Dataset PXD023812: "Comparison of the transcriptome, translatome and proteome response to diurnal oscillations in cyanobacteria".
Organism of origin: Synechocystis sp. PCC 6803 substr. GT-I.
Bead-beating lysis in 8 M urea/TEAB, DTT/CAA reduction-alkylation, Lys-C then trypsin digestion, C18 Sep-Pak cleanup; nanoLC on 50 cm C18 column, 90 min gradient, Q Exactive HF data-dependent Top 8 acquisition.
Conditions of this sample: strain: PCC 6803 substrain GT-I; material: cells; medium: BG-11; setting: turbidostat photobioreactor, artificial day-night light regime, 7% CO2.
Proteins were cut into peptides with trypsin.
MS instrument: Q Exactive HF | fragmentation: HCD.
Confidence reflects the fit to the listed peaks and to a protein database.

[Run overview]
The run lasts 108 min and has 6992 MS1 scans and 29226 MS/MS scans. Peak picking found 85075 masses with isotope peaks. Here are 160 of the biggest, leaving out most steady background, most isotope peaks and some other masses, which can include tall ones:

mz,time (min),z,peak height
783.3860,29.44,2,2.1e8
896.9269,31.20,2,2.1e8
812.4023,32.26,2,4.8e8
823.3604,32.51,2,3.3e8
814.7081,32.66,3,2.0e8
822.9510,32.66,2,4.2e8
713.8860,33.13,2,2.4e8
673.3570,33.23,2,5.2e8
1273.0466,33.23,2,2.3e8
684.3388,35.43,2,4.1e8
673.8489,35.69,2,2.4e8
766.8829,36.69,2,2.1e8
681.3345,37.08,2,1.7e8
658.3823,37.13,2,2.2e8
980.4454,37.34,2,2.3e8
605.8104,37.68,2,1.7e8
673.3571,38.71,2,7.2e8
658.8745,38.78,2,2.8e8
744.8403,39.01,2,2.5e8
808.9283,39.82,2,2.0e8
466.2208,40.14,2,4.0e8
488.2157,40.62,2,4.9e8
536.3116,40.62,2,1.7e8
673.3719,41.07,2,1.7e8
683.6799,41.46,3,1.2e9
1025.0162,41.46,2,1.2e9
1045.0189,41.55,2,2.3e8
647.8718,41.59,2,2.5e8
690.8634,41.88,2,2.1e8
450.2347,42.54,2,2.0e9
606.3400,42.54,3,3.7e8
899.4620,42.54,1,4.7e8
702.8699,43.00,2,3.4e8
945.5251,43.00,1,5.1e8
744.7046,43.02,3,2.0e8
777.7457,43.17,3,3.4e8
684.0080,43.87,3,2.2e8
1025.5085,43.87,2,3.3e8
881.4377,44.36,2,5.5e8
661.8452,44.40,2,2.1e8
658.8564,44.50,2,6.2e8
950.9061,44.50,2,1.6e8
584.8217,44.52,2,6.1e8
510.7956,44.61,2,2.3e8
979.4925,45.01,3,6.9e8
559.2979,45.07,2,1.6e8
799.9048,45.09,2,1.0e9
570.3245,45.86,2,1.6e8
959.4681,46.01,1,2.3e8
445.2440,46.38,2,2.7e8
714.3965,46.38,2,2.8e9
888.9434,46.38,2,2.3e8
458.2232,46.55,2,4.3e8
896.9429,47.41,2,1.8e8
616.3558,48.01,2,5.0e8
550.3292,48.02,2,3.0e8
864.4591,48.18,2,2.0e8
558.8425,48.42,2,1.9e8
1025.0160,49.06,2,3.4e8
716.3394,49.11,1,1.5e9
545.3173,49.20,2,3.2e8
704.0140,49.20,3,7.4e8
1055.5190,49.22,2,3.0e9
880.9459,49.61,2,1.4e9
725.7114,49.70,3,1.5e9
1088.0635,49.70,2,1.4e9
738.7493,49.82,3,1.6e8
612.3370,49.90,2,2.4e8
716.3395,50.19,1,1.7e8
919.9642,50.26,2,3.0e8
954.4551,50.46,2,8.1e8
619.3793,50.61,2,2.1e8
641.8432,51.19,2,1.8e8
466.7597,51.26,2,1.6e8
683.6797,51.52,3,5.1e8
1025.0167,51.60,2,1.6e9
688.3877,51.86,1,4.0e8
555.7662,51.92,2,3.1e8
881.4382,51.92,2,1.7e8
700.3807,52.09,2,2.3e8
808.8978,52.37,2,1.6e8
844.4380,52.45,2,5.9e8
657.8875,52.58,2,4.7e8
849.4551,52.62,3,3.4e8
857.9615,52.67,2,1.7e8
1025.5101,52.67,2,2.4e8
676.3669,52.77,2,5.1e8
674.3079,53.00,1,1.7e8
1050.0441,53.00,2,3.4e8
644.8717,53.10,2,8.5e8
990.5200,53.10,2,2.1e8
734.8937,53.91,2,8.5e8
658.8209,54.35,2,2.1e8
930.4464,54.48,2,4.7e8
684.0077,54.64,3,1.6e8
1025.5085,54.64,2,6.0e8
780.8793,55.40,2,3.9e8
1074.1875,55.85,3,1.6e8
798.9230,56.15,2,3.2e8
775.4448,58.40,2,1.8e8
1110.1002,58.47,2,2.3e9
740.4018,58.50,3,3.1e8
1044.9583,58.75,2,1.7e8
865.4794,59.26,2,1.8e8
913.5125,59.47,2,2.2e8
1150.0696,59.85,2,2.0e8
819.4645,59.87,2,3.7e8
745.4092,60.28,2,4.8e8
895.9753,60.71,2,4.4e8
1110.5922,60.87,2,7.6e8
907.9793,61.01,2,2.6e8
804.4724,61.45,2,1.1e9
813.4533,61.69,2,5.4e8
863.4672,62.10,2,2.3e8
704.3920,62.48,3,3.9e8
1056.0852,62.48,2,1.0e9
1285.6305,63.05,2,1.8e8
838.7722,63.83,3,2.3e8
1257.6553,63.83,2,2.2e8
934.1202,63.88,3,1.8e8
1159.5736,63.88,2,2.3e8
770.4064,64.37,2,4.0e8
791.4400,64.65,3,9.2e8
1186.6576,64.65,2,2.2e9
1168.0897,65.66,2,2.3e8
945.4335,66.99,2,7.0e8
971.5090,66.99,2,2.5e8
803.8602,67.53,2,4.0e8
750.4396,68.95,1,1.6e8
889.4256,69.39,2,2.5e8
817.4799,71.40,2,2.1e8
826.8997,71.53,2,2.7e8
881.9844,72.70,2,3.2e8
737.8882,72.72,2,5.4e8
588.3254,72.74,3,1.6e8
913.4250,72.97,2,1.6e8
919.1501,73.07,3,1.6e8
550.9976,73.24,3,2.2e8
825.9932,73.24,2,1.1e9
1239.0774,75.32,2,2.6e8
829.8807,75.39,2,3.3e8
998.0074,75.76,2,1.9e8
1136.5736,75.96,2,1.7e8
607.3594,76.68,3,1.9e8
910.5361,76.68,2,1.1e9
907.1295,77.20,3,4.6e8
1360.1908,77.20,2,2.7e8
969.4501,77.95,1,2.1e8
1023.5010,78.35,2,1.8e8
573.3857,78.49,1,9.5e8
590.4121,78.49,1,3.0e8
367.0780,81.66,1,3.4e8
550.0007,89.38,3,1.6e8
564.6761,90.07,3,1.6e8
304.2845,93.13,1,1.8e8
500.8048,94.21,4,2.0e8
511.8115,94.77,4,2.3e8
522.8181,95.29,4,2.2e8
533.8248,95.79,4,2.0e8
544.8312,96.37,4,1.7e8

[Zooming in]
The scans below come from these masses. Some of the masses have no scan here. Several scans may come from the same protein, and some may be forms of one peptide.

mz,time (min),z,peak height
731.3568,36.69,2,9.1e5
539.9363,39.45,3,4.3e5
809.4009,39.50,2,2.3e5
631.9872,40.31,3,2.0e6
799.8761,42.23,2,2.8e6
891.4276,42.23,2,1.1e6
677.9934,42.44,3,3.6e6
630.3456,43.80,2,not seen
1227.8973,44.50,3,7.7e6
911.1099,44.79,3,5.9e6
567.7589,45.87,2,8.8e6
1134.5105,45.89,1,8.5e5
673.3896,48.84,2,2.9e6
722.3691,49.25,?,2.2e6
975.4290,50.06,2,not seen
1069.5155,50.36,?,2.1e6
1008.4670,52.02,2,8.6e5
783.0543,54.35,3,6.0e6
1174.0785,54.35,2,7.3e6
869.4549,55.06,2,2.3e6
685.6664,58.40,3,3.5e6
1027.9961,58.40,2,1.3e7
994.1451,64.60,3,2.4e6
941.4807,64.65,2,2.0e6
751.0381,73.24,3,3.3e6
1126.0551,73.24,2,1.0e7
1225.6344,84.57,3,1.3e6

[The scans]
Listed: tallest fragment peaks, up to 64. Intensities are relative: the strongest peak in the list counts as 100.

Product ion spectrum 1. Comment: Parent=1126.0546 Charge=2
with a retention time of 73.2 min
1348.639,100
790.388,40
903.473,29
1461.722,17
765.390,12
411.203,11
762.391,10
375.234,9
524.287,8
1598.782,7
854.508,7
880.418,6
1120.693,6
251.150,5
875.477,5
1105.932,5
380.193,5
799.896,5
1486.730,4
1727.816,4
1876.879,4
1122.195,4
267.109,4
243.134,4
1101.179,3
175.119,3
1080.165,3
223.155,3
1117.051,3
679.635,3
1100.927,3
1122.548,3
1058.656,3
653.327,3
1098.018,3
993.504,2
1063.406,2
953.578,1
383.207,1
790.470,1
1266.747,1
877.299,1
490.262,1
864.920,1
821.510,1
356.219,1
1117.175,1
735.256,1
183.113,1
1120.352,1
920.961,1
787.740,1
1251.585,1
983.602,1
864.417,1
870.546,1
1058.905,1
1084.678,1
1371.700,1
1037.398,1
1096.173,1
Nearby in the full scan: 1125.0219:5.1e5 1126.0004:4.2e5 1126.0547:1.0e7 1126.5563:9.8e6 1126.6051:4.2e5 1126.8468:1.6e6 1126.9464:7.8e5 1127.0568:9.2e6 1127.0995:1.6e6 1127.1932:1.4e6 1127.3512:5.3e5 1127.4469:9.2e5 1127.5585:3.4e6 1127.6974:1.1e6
Top hit: (pyro)-QWLLEHLPEEIDFQDLSR
Conf.: 99%
From: Aminomethyltransferase (gcvT, P54261)
Peak assignments: y1 175.119, int HL-CO 223.155, int LE 243.134, int HL 251.150, int EH 267.109, int LLE 356.219, y3 375.234, int LEH 380.193, a3 383.207, b3 411.203, y4 490.262, b4 524.287, b5 653.327, a6 762.391, y6 765.390, b6 790.388, y13 2+ 799.896, y14 2+ 864.417, y14 2+ isotope 864.920, a7 875.477, y7 880.418, b7 903.473, y15 2+ 920.961, y8 993.504, parent-H2O 2+ 1117.051, y9 1122.548, y10 1251.585, y11 1348.639, b11 1371.700, y12 1461.722, b12 1486.730, y13 1598.782, y14 1727.816, b15 1876.879

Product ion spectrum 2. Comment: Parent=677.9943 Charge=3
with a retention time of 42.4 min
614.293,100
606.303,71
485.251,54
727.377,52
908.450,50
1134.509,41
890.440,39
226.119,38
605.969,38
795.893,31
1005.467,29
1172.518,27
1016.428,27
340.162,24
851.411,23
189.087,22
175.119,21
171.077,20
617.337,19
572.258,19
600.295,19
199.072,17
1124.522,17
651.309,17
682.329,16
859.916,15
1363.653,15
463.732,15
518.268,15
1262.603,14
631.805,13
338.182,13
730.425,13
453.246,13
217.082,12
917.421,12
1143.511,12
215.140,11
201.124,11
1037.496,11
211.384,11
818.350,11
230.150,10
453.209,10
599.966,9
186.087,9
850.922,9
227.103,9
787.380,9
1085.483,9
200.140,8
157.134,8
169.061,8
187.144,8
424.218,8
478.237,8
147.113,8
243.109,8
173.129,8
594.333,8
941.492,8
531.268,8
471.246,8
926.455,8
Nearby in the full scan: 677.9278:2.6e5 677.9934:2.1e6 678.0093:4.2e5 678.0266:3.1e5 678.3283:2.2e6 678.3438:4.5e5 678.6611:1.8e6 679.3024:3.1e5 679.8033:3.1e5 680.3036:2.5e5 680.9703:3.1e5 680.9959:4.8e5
Top hit: ESPQNLTKEDYLEFYR
Conf.: 99%
From: Heat shock protein (htpG, P74702)
Peak assignments: y1 175.119, int LT-CO 187.144, a2 189.087, b2-H2O 199.072, int LT 215.140, b2 217.082, int PQ 226.119, int TK 230.150, int QN 243.109, y2 338.182, int PQN 340.162, int PQNL 453.246, y3 485.251, y14 3+ 605.969, y14 3+ isotope 606.303, y4 614.293, y9 2+ 631.805, b6-H2O 651.309, y10 2+ 682.329, y5 727.377, y12-NH3 2+ 787.380, y12 2+ 795.893, y13-H2O 2+ 850.922, y13-NH3 2+ 851.411, y13 2+ 859.916, y6 890.440, y14 2+ 908.450, y7 1005.467, b10-H2O 1124.522, y8 1134.509, y9 1262.603, y10 1363.653

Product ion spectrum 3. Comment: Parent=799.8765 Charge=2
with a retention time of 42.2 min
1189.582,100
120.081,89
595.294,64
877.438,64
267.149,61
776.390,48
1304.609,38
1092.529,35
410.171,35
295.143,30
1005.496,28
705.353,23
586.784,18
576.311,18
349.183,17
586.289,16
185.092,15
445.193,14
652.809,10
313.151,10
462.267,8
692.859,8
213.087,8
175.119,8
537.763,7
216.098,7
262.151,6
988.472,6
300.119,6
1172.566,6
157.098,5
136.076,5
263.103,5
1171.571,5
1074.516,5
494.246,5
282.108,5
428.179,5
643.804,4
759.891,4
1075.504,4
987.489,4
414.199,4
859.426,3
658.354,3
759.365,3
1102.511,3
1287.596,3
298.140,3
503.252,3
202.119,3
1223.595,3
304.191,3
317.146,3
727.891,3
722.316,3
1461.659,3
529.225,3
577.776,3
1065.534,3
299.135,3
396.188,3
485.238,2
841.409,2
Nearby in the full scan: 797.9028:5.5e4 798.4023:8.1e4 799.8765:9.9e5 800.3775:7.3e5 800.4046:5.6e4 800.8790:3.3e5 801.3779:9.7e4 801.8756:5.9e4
Top hit: FFDPSQTAENLSSR
Conf.: 99%
From: Exopolysaccharide export protein (epsB, P72877)
Peak assignments: Imm-F 120.081, int PS-CO 157.098, y1 175.119, int PS 185.092, int DP 213.087, int SQ 216.098, y2 262.151, int FD 263.103, a2 267.149, int DPS-H2O 282.108, b2 295.143, int SQT-H2O 299.135, int DPS 300.119, int PSQ 313.151, int SQT 317.146, y3 349.183, b3 410.171, int PSQT 414.199, int DPSQ 428.179, y4 462.267, int PSQTA 485.238, y9-H2O 2+ 494.246, y9 2+ 503.252, y10-H2O 2+ 537.763, y5 576.311, y11-H2O 2+ 586.289, y11-NH3 2+ 586.784, y11 2+ 595.294, y12-H2O 2+ 643.804, y12 2+ 652.809, y6 705.353, b6 722.316, y7-NH3 759.365, y7 776.390, y8-H2O 859.426, y8 877.438, y9-H2O 987.489, y9-NH3 988.472, y9 1005.496, y10-H2O 1074.516, y10-NH3 1075.504, y10 1092.529, y11-H2O 1171.571, y11-H2O isotope 1172.566, y11 1189.582, y12 1304.609

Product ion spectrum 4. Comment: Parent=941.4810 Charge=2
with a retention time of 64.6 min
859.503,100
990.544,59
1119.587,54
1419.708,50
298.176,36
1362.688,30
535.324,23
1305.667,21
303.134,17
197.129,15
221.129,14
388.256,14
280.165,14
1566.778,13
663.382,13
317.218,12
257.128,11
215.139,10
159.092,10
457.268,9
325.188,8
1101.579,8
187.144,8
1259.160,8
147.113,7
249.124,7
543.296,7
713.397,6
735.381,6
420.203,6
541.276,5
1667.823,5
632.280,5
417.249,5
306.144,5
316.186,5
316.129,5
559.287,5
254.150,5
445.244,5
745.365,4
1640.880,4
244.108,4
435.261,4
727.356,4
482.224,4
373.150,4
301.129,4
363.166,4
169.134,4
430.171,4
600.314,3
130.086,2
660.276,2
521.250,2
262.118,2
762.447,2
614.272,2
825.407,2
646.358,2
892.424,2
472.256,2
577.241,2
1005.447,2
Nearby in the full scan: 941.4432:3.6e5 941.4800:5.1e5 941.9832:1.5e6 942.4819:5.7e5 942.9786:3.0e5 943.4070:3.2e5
Top hit: LTTFGGWEMPVQFAGLK
Conf.: 99%
From: Aminomethyltransferase (gcvT, P54261)
Peak assignments: y1-NH3 130.086, y1 147.113, Imm-W 159.092, a2 187.144, b2-H2O 197.129, b2 215.139, int TF-CO 221.129, int GW 244.108, int TF 249.124, int FGG 262.118, b3-H2O 298.176, int GGW 301.129, int TFG 306.144, int WE 316.129, b3 316.186, y3 317.218, int PVQ 325.188, int TFGG 363.166, int GWE 373.150, y4 388.256, int GGWE 430.171, b4-H2O 445.244, int PVQF 472.256, y5 535.324, int PVQFA 543.296, b6-H2O 559.287, int PVQFAG 600.314, y6-NH3 646.358, y6 663.382, b7-H2O 745.365, y7 762.447, y15-H2O 2+ 825.407, y8 859.503, b8 892.424, y9 990.544, b9-H2O 1005.447, y10-H2O 1101.579, y10 1119.587, y11 1305.667, y12 1362.688, y13 1419.708, y14 1566.778, y15 1667.823

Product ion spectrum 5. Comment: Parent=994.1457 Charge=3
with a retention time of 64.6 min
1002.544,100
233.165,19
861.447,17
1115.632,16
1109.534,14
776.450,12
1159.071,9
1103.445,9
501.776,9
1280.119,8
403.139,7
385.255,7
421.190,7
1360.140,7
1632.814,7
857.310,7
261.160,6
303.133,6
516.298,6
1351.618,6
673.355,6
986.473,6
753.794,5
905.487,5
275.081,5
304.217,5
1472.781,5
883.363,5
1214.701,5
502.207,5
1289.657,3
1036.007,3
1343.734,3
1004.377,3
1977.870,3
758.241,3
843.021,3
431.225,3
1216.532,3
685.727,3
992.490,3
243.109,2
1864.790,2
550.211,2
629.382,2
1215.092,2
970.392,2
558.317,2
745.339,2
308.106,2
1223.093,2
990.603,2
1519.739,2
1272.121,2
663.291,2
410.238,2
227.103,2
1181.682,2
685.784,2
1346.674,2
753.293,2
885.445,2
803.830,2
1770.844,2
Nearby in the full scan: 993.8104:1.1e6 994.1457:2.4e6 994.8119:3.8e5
Top hit: LFC(cam)NQVFVSDHC(cam)EEVIPEFLMPLR selected as M+1
Conf.: 99%
From: Heat shock protein (htpG, P74702)
Peak assignments: int PE 227.103, a2 233.165, int NQ 243.109, b2 261.160, int C(cam)N 275.081, int FC(cam) 308.106, y3 385.255, int C(cam)NQ 403.139, b3 421.190, y8 2+ 501.776, int C(cam)NQV 502.207, y4 516.298, int FC(cam)NQ 550.211, y9 2+ 558.317, y5 629.382, b5 663.291, b6-NH3 745.339, y6 776.450, b14 2+ 883.363, y14 2+ 885.445, y7 905.487, y16 2+ 986.473, y8 1002.544, y17 2+ 1036.007, y18 2+ 1109.534, y9 1115.632, y19 2+ 1159.071, y10 1214.701, y20 2+ 1223.093, y21 2+ 1280.119, y11 1343.734, y22-NH3 2+ 1351.618, y22 2+ 1360.140, y12 1472.781, y13 1632.814, b15 1864.790, b16 1977.870

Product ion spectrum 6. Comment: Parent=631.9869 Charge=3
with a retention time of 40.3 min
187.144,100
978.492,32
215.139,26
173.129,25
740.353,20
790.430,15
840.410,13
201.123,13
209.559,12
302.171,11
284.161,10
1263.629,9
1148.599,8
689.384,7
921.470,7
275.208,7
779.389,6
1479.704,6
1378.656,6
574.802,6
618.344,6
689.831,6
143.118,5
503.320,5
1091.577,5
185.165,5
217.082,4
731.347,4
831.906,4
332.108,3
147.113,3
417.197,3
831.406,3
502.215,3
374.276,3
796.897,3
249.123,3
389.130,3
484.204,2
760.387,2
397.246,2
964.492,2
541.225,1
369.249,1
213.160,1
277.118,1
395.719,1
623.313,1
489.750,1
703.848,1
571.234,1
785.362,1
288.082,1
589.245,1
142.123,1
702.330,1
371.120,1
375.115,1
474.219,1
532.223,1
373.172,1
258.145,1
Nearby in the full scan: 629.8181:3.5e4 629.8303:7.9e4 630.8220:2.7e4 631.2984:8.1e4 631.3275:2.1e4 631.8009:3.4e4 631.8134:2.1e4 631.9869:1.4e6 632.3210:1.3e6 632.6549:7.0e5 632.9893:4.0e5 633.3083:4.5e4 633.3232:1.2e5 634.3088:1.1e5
Top hit: TLSITDN(deam)GIGMTADEVKK
Conf.: 99%
From: Heat shock protein (htpG, P74702)
Peak assignments: y1 147.113, int LS-CO 173.129, a2 187.144, int LS 201.123, b2 215.139, int TD 217.082, y2 275.208, b3-H2O 284.161, int DN(deam)G 288.082, b3 302.171, int TDN(deam) 332.108, y3 374.276, int TDN(deam)G 389.130, y7 2+ 395.719, b4-H2O 397.246, int SITD 417.197, y9 2+ 489.750, y4 503.320, y11 2+ 574.802, y5 618.344, y12-H2O 2+ 623.313, y6 689.384, y13 2+ 689.831, y14-H2O 2+ 731.347, y14 2+ 740.353, b8-H2O 785.362, y7 790.430, y15 2+ 796.897, y16-H2O 2+ 831.406, y16-NH3 2+ 831.906, y16 2+ 840.410, y8 921.470, y9 978.492, y10 1091.577, y11 1148.599, y12 1263.629, y13 1378.656, y14 1479.704

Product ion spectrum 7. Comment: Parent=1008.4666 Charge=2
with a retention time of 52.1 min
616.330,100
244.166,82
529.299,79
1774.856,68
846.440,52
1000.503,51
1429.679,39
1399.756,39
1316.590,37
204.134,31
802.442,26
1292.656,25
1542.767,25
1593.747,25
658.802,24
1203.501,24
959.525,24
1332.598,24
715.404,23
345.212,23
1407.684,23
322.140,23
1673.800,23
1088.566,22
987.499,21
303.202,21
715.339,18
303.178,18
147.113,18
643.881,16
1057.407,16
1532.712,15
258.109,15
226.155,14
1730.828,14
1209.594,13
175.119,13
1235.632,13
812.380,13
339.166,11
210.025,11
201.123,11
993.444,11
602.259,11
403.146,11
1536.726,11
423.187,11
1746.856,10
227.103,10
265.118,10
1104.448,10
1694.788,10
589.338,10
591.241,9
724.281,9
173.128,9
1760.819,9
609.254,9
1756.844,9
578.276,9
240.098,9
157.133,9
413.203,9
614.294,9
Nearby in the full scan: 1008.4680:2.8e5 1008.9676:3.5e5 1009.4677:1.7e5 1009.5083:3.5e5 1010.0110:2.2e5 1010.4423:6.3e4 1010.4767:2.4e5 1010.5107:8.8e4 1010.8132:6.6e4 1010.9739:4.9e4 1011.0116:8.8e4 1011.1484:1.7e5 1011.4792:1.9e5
Top hit: TGYTGEDGFEIMVSPEVGK
Conf.: 99%
From: Aminomethyltransferase (gcvT, P54261)
Peak assignments: y1 147.113, y2 204.134, y3 303.202, b3 322.140, int TGED 403.146, int VSPE 413.203, b4 423.187, y5 529.299, b6-H2O 591.241, b6 609.254, y6 616.330, y7 715.404, b7 724.281, y8 846.440, y9 959.525, b10 1057.407, y10 1088.566, y11 1235.632, y12 1292.656, y13 1407.684, y14 1536.726, y15 1593.747, y16 1694.788

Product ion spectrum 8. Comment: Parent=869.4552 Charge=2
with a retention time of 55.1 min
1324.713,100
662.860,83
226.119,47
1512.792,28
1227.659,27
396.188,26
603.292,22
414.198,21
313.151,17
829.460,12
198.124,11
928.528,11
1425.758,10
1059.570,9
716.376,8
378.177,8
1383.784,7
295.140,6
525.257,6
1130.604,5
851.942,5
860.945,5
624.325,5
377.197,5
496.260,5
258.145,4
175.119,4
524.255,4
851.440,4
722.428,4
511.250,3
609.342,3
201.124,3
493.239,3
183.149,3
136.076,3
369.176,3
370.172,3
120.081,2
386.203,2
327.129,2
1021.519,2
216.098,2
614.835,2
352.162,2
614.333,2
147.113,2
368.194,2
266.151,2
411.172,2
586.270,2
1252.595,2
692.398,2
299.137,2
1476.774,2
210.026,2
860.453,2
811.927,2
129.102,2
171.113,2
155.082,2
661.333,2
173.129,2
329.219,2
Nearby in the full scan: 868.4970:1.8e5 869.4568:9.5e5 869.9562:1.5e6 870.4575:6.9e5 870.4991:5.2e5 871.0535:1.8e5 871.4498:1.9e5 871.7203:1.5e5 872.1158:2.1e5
Top hit: PQSTPPAMVLLPEAMR
Conf.: 99%
From: Heat shock protein (htpG, P74702)
Peak assignments: y1 175.119, a2 198.124, int QS 216.098, b2 226.119, int PPA 266.151, b3-H2O 295.140, b3 313.151, y3 377.197, a4 386.203, b4-H2O 396.188, b4 414.198, b5-H2O 493.239, int PPAMV 496.260, b5 511.250, y5-NH3 586.270, y5 603.292, int PPAMVL 609.342, y11 2+ 614.333, y11 2+ isotope 614.835, b7-H2O 661.333, y12 2+ 662.860, y6 716.376, y15-H2O 2+ 811.927, y7 829.460, parent-H2O 2+ 860.453, parent-NH3 2+ 860.945, y8 928.528, y9 1059.570, y10 1130.604, y11 1227.659, y12 1324.713, y13 1425.758, y14 1512.792

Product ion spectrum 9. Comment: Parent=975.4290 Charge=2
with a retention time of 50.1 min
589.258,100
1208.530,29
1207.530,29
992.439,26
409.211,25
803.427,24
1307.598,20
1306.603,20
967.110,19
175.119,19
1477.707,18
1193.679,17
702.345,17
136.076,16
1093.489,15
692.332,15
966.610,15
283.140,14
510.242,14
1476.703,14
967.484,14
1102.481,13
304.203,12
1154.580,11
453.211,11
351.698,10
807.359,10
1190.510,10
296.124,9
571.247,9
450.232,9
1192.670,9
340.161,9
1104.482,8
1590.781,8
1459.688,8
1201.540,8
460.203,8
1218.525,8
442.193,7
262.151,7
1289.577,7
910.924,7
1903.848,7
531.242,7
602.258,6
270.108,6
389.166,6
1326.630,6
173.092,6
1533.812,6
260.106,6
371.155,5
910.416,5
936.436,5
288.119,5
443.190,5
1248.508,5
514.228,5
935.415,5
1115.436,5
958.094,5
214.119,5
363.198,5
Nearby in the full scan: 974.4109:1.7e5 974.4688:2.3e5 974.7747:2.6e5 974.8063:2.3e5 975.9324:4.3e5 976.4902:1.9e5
Top hit: VC(cam)LNDVNC(cam)C(cam)ILPGQGSGS
Conf.: 60%
From: Response regulator like protein (ssl0564, Q55540), if the peptide is right
Peak assignments: b2 260.106, y7-H2O 571.247, y7 589.258, b5 602.258, y8 702.345, b10 1248.508

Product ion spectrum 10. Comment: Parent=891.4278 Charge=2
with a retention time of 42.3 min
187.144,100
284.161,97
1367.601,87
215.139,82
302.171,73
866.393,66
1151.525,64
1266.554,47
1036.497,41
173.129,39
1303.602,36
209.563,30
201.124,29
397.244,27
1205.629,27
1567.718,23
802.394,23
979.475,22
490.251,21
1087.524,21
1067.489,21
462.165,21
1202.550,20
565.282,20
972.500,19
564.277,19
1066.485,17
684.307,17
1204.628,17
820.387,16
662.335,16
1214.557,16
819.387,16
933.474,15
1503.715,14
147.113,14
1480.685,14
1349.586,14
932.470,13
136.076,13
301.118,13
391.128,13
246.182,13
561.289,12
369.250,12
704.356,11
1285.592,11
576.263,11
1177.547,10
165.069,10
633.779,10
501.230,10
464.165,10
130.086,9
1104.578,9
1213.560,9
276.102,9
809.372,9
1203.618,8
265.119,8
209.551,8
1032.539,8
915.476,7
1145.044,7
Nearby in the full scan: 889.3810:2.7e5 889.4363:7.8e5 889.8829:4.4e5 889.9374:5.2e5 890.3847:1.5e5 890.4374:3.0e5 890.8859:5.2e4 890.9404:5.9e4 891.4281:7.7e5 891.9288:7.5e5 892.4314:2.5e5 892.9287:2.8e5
Against scan 6, the neutral mass is about 112.10 Da lighter. The peaks in common include that scan's b2, b3 and y1. Moved by the same mass: scan 6's y8 to 809.372 (y7 here), y9 to 866.393 (y8 here), y10 to 979.475 (y9 here), y11 to 1036.497 (y10 here), y12 to 1151.525 (y11 here).
Top hit: TLSITDN(deam)GIGM(ox)TADEVK
Conf.: 99%
From: Heat shock protein (htpG, P74702)
Peak assignments: y1-NH3 130.086, y1 147.113, int LS-CO 173.129, a2 187.144, int LS 201.124, b2 215.139, y2 246.182, b3-H2O 284.161, b3 302.171, b4-H2O 397.244, y4 490.251, y5 561.289, y11 2+ 576.263, y12 2+ 633.779, y6 662.335, y13 2+ 684.307, y8-CH4SO 802.394, y7 809.372, y8 866.393, y9-CH4SO 915.476, y10-CH4SO 972.500, y9 979.475, y10 1036.497, y11-CH4SO 1087.524, y11 1151.525, y12-CH4SO 1202.550, y12 1266.554, y13-CH4SO 1303.602, y13-H2O 1349.586, y13 1367.601, y14 1480.685, y15-CH4SO 1503.715, y15 1567.718

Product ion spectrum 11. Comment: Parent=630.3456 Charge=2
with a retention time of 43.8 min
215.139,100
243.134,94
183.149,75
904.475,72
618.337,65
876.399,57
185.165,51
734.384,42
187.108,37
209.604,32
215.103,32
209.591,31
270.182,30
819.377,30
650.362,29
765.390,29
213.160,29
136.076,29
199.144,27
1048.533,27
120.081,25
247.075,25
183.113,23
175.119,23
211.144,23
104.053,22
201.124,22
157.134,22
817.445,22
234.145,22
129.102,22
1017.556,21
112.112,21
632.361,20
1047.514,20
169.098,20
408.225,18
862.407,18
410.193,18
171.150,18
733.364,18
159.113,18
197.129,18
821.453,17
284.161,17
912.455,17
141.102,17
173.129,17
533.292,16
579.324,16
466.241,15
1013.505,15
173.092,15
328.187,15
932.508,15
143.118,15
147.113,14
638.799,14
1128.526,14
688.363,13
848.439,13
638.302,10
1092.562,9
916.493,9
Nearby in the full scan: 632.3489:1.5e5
Top hit: ELISNAVDAISK
Conf.: 99%
From: Heat shock protein (htpG, P74702)
Peak assignments: y1-H2O 129.102, y1 147.113, a2 215.139, y2 234.145, b2 243.134, y5 533.292, y6 632.361, y8 817.445, y9 904.475, y10 1017.556

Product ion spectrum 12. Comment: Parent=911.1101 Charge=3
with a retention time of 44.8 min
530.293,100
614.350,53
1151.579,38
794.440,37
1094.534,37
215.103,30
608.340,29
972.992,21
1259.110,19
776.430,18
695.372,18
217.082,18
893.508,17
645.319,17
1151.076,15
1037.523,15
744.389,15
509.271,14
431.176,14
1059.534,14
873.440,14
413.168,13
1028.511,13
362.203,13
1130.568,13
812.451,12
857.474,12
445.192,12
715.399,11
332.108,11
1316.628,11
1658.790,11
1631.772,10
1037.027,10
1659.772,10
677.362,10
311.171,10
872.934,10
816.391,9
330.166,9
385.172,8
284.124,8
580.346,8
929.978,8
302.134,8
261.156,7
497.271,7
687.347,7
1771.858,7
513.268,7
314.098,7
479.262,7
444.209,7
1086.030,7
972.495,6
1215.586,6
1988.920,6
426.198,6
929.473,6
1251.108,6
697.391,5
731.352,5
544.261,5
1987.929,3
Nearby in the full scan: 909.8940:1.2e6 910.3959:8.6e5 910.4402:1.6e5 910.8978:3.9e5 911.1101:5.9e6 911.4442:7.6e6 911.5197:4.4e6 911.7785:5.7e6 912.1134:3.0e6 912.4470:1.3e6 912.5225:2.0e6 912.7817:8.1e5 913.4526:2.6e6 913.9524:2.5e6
Top hit: VDSELDQSLIEEDKASDIVDPATNK
Conf.: 99%
From: Heat shock protein (htpG, P74702)
Peak assignments: b2 215.103, int SE 217.082, y2 261.156, b3-H2O 284.124, b3 302.134, int DSE-H2O 314.098, int SEL 330.166, int DSE 332.108, y3 362.203, int DPAT 385.172, b4-H2O 413.168, b4 431.176, int LDQS 444.209, int DSEL 445.192, y5-NH3 513.268, y5 530.293, b5 544.261, y6 645.319, y13 2+ 687.347, y7 744.389, y15 2+ 816.391, y8 857.474, y16 2+ 872.934, y16 2+ isotope 873.440, y17 2+ 929.473, y17 2+ isotope 929.978, y9 972.495, y18 2+ 972.992, y19-NH3 2+ 1028.511, y19 2+ 1037.027, y19 2+ isotope 1037.523, y10 1059.534, y20-NH3 2+ 1086.030, y20 2+ 1094.534, y11 1130.568, y21 2+ 1151.076, y21 2+ isotope 1151.579, y22 2+ 1215.586, y23 2+ 1259.110, y24 2+ 1316.628, y15 1631.772, b18 1987.929, b18 isotope 1988.920

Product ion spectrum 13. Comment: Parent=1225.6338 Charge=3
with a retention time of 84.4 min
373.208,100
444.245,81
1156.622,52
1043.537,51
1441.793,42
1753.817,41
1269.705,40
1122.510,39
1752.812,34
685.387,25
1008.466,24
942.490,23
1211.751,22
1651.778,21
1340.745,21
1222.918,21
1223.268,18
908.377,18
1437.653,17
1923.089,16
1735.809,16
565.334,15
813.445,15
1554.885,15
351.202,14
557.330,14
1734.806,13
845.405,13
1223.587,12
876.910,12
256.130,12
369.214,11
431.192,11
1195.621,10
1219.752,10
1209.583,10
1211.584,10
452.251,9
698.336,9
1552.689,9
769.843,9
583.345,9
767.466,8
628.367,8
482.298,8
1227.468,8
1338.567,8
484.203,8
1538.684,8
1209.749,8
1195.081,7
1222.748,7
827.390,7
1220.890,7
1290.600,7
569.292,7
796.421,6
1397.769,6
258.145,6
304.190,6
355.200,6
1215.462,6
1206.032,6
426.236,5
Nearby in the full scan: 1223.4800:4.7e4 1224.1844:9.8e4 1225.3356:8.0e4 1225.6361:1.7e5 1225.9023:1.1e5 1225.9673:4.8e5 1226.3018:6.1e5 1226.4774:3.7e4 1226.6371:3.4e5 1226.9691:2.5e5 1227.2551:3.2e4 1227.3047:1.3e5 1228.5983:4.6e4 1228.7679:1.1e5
Top hit: ITPEGAEFYNPAFDVTPASLITAIITEQGAIAPEK
Conf.: 99%
From: Methylthioribose-1-phosphate isomerase (mtnA, P74497)
Peak assignments: int PAS 256.130, y2-H2O 258.145, y3-H2O 355.200, int VTPA 369.214, y3 373.208, y4-H2O 426.236, int PAFD 431.192, y4 444.245, int PASLI 482.298, int PEGAE 484.203, y5 557.330, b6 569.292, int PASLIT 583.345, y6 628.367, y7 685.387, b7 698.336, y8-NH3 796.421, y8 813.445, b8-H2O 827.390, b8 845.405, y9 942.490, b9 1008.466, y10 1043.537, b10 1122.510, y11 1156.622, y12 1269.705, b12 1290.600, y13 1340.745, y14 1441.793, b14 1552.689, y15 1554.885, b15 1651.778, b16-H2O 1734.806, b16-H2O isotope 1735.809, b16 1752.812, b16 isotope 1753.817, y19 1923.089

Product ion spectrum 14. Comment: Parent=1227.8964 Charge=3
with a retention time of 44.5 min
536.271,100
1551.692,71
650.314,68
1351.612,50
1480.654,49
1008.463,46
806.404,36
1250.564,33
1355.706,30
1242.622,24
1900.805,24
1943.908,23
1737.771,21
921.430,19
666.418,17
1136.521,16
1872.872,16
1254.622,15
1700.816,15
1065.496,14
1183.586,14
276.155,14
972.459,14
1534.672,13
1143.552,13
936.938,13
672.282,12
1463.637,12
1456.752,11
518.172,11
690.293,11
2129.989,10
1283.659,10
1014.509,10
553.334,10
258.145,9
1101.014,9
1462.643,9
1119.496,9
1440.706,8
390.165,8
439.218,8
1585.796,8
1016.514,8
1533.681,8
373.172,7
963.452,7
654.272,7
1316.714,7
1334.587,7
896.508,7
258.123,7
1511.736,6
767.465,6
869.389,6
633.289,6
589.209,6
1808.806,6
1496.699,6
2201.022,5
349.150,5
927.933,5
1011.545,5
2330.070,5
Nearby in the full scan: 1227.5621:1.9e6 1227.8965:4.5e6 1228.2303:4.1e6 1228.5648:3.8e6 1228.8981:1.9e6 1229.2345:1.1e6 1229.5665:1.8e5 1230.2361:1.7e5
Top hit: ATAESTEPKVEVLTEDGDAWAETNQSDGVNPYEK selected as M+1
Conf.: 99%
From: Heat shock protein (htpG, P74702)
Peak assignments: int AW 258.123, y2-H2O 258.145, y2 276.155, b4 373.172, int PYE 390.165, y3 439.218, y4 536.271, int PKVEV 553.334, y5-NH3 633.289, y5 650.314, int PKVEVL 666.418, b7-H2O 672.282, b7 690.293, y7 806.404, y15 2+ 869.389, y8 921.430, b18-H2O 2+ 927.933, b18 2+ 936.938, b19-H2O 2+ 963.452, b19 2+ 972.459, y9 1008.463, b10 1014.509, b20 2+ 1065.496, b21 2+ 1101.014, y10-NH3 1119.496, y10 1136.521, b11 1143.552, b12 1242.622, y11 1250.564, y12-NH3 1334.587, y12 1351.612, b13 1355.706, b14 1456.752, y13-H2O 1462.643, y13-NH3 1463.637, y13 1480.654, y14-H2O 1533.681, y14-NH3 1534.672, y14 1551.692, b15 1585.796, b16 1700.816, y15 1737.771, y16 1808.806, b18 1872.872, b19 1943.908, b20 2129.989, b21 2201.022, b22 2330.070

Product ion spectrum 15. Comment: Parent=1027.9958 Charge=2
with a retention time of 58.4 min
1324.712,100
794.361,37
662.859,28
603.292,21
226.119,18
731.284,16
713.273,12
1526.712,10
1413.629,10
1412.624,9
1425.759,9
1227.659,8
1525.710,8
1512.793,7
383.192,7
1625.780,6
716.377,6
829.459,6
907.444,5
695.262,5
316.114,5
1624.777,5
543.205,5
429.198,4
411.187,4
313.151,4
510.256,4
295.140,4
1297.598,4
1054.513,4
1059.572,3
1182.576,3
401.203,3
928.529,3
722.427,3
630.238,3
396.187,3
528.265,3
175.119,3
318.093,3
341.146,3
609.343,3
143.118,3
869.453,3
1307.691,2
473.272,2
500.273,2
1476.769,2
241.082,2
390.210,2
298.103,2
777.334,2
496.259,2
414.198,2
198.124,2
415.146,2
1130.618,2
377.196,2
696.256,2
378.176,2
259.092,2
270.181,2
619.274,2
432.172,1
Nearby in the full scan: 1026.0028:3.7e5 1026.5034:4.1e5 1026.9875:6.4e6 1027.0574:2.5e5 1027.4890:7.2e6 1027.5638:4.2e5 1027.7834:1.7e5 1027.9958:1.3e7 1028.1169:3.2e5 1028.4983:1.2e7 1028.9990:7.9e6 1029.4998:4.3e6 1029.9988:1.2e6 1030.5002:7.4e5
Relative to scan 8, the neutral mass is about 317.08 Da heavier. Recurring here: that scan's y7, y8, y9, y11, y12, y12 2+, y13 and y14. Shifted by that mass: that scan's b2 to 543.205 (b5 here), b3 to 630.238 (b6 here), b4 to 731.284 (b7 here).
Top hit: SDDPQSTPPAMVLLPEAMR
Conf.: 99%
From: Heat shock protein (htpG, P74702)
Peak assignments: y1 175.119, int PQ-CO 198.124, int PQ 226.119, int PQS-H2O 295.140, int PQS 313.151, b3 318.093, int DPQ 341.146, y3 377.196, int STPP 383.192, int PQST 414.198, b4 415.146, int PPAMV 496.259, b5 543.205, y5 603.292, int PPAMVL 609.343, b6 630.238, y12 2+ 662.859, b7-H2O 713.273, y6 716.377, b7 731.284, y7 829.459, y16 2+ 869.453, y8 928.529, y9 1059.572, y11 1227.659, y12-NH3 1307.691, y12 1324.712, y13 1425.759, y14 1512.793

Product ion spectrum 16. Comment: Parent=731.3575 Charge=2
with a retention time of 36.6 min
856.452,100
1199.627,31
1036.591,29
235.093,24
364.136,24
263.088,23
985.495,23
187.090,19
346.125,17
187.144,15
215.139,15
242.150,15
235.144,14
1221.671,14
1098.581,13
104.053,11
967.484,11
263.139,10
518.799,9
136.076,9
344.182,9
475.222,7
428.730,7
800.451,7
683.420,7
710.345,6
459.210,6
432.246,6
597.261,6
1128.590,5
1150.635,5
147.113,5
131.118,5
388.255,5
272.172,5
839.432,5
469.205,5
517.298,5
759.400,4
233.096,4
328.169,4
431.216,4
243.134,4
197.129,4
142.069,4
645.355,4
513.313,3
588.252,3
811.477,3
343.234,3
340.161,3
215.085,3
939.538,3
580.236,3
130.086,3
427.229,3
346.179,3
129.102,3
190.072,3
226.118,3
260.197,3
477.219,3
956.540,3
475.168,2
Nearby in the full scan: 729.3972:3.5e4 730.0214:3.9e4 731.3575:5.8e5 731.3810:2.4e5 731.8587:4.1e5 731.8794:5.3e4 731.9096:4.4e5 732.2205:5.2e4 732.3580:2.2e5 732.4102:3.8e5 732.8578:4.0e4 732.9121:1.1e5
Top hit: MMTLEPNQEQLK
Conf.: 99%
From: Fructose-bisphosphate aldolase class 1 (fda, P74309)
Peak assignments: Imm-M 104.053, y1-H2O 129.102, y1-NH3 130.086, y1 147.113, int TL-CO 187.144, int TL-H2O 197.129, int MT-H2O 215.085, int TL 215.139, int MT 233.096, a2 235.093, int LE 243.134, y2 260.197, b2 263.088, int MTL-H2O 328.169, int PNQ 340.161, int TLE 344.182, b3-H2O 346.125, int MTL 346.179, b3 364.136, y3 388.255, y7 2+ 428.730, b4-H2O 459.210, int EPNQ 469.205, int MTLE 475.222, b4 477.219, y4 517.298, b5-H2O 588.252, int PNQEQ 597.261, y5 645.355, int PNQEQL 710.345, y6 759.400, y7-NH3 839.432, y7 856.452, y8-H2O 967.484, y8 985.495, y9 1098.581, y10 1199.627
Probable second peptide in the scan: LQANPQQGIQLPR (2+, m/z 731.91): b2 242.150, y2 272.172, b4 427.229, y4 513.313, y6 683.420, y7 811.477, y8 939.538, y9 1036.591, y10 1150.635, y11 1221.671

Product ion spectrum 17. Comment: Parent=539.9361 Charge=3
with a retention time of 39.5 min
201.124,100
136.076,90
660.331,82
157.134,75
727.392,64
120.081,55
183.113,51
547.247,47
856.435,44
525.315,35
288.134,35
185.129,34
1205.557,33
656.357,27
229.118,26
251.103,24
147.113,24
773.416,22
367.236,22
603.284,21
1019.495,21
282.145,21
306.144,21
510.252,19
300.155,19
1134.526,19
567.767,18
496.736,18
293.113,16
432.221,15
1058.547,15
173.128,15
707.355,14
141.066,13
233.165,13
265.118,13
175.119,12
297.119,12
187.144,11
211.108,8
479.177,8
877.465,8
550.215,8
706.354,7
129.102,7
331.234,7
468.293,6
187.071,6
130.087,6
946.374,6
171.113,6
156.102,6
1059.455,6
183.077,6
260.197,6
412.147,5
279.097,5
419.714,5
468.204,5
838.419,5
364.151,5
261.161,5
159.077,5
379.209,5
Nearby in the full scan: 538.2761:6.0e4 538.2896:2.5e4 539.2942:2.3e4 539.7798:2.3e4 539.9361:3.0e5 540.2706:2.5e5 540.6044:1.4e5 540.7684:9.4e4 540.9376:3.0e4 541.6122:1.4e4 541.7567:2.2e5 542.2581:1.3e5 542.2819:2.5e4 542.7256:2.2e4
Top hit: EVAIADYEAMGHAIK
Conf.: 99%
From: Methylthioribose-1-phosphate isomerase (mtnA, P74497)
Peak assignments: y1-H2O 129.102, y1-NH3 130.087, Imm-Y 136.076, y1 147.113, int AI-CO 157.134, int AD-CO 159.077, int VA 171.113, int AI 185.129, int AD 187.071, a2 201.124, b2-H2O 211.108, b2 229.118, int DY-CO 251.103, y2 260.197, int YE-CO 265.118, int DY 279.097, b3-H2O 282.145, int YE 293.113, b3 300.155, y3 331.234, int YEA 364.151, int GHAI 379.209, y8-H2O 2+ 419.714, y4 468.293, int ADYE 479.177, y9 2+ 510.252, y5 525.315, y10 2+ 567.767, y11 2+ 603.284, y6 656.357, y7 727.392, y8-H2O 838.419, y8 856.435, y9 1019.495, y10 1134.526, y11 1205.557

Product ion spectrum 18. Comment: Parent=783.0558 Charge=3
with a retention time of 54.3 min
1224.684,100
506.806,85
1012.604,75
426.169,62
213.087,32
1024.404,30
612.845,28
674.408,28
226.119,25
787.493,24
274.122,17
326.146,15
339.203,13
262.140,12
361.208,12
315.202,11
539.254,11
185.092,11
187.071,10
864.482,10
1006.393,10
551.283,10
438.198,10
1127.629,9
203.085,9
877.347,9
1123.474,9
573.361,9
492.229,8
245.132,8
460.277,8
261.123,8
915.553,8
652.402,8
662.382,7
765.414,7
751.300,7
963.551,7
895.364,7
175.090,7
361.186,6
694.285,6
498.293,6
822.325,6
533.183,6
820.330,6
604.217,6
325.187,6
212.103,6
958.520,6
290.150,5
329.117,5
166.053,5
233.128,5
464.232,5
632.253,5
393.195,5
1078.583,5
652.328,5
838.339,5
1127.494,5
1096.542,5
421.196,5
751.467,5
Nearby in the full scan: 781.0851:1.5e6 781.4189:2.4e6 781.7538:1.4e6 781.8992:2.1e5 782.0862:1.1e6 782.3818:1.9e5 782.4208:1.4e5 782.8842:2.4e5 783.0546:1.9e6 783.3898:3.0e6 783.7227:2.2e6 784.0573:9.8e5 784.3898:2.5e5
Top hit: MAAFASDGSGEVPDPQITLVVDK
Conf.: 99%
From: Heat shock protein (htpG, P74702)
Peak assignments: a2 175.090, int PD-CO 185.092, int GE 187.071, b2 203.085, int PD 213.087, int PQ 226.119, y2 262.140, b3 274.122, int AAF 290.150, int PQI 339.203, int AAFA 361.186, y3 361.208, int PDPQ 438.198, y4 460.277, a5 464.232, b5 492.229, y9-NH3 2+ 498.293, y9 2+ 506.806, int PDPQI 551.283, y5 573.361, y11 2+ 612.845, int PDPQIT 652.328, int PQITLV 652.402, y12 2+ 662.382, y6 674.408, b7 694.285, y7 787.493, b9-H2O 820.330, b9 838.339, b10-H2O 877.347, b10 895.364, y8 915.553, b11-H2O 1006.393, y9 1012.604, b11 1024.404, b12 1123.474, y10 1127.629, y11 1224.684

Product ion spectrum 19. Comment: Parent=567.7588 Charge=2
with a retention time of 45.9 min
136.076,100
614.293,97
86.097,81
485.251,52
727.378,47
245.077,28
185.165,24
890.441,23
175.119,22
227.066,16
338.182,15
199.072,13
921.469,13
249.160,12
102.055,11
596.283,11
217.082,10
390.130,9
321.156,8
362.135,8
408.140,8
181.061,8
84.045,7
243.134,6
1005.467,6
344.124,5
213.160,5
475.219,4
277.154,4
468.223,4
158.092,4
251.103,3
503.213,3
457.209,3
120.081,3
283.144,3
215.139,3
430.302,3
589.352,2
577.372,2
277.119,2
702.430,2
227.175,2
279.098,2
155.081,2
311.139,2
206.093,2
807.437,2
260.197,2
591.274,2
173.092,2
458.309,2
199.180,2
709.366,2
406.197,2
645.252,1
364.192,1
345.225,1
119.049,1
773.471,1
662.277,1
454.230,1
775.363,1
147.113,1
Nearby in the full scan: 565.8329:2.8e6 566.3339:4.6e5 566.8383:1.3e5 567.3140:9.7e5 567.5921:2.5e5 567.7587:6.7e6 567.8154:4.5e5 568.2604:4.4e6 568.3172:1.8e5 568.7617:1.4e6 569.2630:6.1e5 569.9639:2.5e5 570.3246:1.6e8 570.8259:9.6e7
Relative to scan 2, this peptide measures about 897.46 Da lighter. The peaks in common include scan 2's y1, y2, y3, y4, y5, y6 and y7.
Top hit: EDYLEFYR
Conf.: 99%
From: Heat shock protein (htpG, P74702)
Peak assignments: Imm-E-H2O 84.045, Imm-L/I 86.097, a1 102.055, Imm-F 120.081, Imm-Y 136.076, y1-NH3 158.092, y1 175.119, int LE-CO 215.139, a2 217.082, b2-H2O 227.066, int LE 243.134, b2 245.077, int YL-CO 249.160, int DY-CO 251.103, int EF 277.119, int YL 277.154, int DY 279.098, int FY-CO 283.144, int FY 311.139, y2-NH3 321.156, y2 338.182, y5 2+ 364.192, b3-H2O 390.130, int YLE 406.197, b3 408.140, y3-NH3 468.223, y3 485.251, b4-H2O 503.213, y4-H2O 596.283, y4 614.293, y5-H2O 709.366, y5 727.378, y6 890.441, y7 1005.467

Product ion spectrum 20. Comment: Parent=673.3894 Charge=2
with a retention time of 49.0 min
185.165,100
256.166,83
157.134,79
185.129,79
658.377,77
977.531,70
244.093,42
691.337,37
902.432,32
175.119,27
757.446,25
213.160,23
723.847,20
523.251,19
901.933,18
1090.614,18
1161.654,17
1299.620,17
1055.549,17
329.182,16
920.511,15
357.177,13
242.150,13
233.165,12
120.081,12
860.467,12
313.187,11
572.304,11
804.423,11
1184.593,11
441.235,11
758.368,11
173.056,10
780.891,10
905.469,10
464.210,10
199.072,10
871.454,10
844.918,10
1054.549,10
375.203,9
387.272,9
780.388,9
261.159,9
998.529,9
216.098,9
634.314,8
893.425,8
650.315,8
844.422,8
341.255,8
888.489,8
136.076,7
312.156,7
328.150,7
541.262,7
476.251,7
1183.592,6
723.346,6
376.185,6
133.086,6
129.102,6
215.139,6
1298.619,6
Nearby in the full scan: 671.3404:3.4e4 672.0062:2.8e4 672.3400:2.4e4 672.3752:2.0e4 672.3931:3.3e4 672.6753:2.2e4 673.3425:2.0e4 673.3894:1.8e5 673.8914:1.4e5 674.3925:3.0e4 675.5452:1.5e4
Top hit: AIALGYVPTELAK
Conf.: 99%
From: Aminomethyltransferase (gcvT, P54261)
Peak assignments: y1-H2O 129.102, Imm-Y 136.076, a2 157.134, b2 185.129, int ALG 242.150, b3 256.166, int PTE 328.150, int PTEL 441.235, y6 658.377, y7 757.446, y8 920.511, y9 977.531, y10 1090.614, y11 1161.654

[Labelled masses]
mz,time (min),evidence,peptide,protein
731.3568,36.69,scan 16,MMTLEPNQEQLK,fda
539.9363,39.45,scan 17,EVAIADYEAMGHAIK,mtnA
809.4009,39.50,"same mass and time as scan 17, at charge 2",EVAIADYEAMGHAIK,mtnA
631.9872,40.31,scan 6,TLSITDN(deam)GIGMTADEVKK,htpG
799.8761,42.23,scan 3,FFDPSQTAENLSSR,epsB
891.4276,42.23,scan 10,TLSITDN(deam)GIGM(ox)TADEVK,htpG
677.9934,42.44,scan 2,ESPQNLTKEDYLEFYR,htpG
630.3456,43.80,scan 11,ELISNAVDAISK,htpG
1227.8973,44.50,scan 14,ATAESTEPKVEVLTEDGDAWAETNQSDGVNPYEK selected as M+1,htpG
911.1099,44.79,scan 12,VDSELDQSLIEEDKASDIVDPATNK,htpG
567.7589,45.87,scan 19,EDYLEFYR,htpG
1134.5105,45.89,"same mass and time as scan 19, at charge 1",EDYLEFYR,htpG
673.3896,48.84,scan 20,AIALGYVPTELAK,gcvT
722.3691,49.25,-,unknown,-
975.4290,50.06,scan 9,VC(cam)LNDVNC(cam)C(cam)ILPGQGSGS (uncertain),"Response regulator like protein (Q55540), if the peptide is right"
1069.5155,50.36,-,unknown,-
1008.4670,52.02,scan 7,TGYTGEDGFEIMVSPEVGK,gcvT
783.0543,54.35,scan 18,MAAFASDGSGEVPDPQITLVVDK,htpG
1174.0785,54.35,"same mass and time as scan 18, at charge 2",MAAFASDGSGEVPDPQITLVVDK,htpG
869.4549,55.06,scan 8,PQSTPPAMVLLPEAMR,htpG
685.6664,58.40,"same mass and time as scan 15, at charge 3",SDDPQSTPPAMVLLPEAMR,htpG
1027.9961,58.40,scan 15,SDDPQSTPPAMVLLPEAMR,htpG
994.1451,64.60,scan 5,LFC(cam)NQVFVSDHC(cam)EEVIPEFLMPLR selected as M+1,htpG
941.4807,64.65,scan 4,LTTFGGWEMPVQFAGLK,gcvT
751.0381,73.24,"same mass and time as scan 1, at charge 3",(pyro)-QWLLEHLPEEIDFQDLSR,gcvT
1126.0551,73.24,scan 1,(pyro)-QWLLEHLPEEIDFQDLSR,gcvT
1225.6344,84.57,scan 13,ITPEGAEFYNPAFDVTPASLITAIITEQGAIAPEK,mtnA

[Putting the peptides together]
- Scans 1, 4, 7 and 20: 4 peptides of Aminomethyltransferase (gcvT, P54261). These scans cover residues 23-39, 132-149, 196-214 and 329-341 of its 372 residues.
- Scans 2, 5, 6, 8, 10, 11, 12, 14, 15, 18 and 19: 11 peptides of Heat shock protein (htpG, P74702). These scans cover residues 34-45, 48-70, 74-91, 219-234, 279-302, 388-421, 493-517 and 545-563 of its 658 residues.
- Scans 13 and 17: 2 peptides of Methylthioribose-1-phosphate isomerase (mtnA, P74497). These scans cover residues 34-48 and 311-345 of its 351 residues.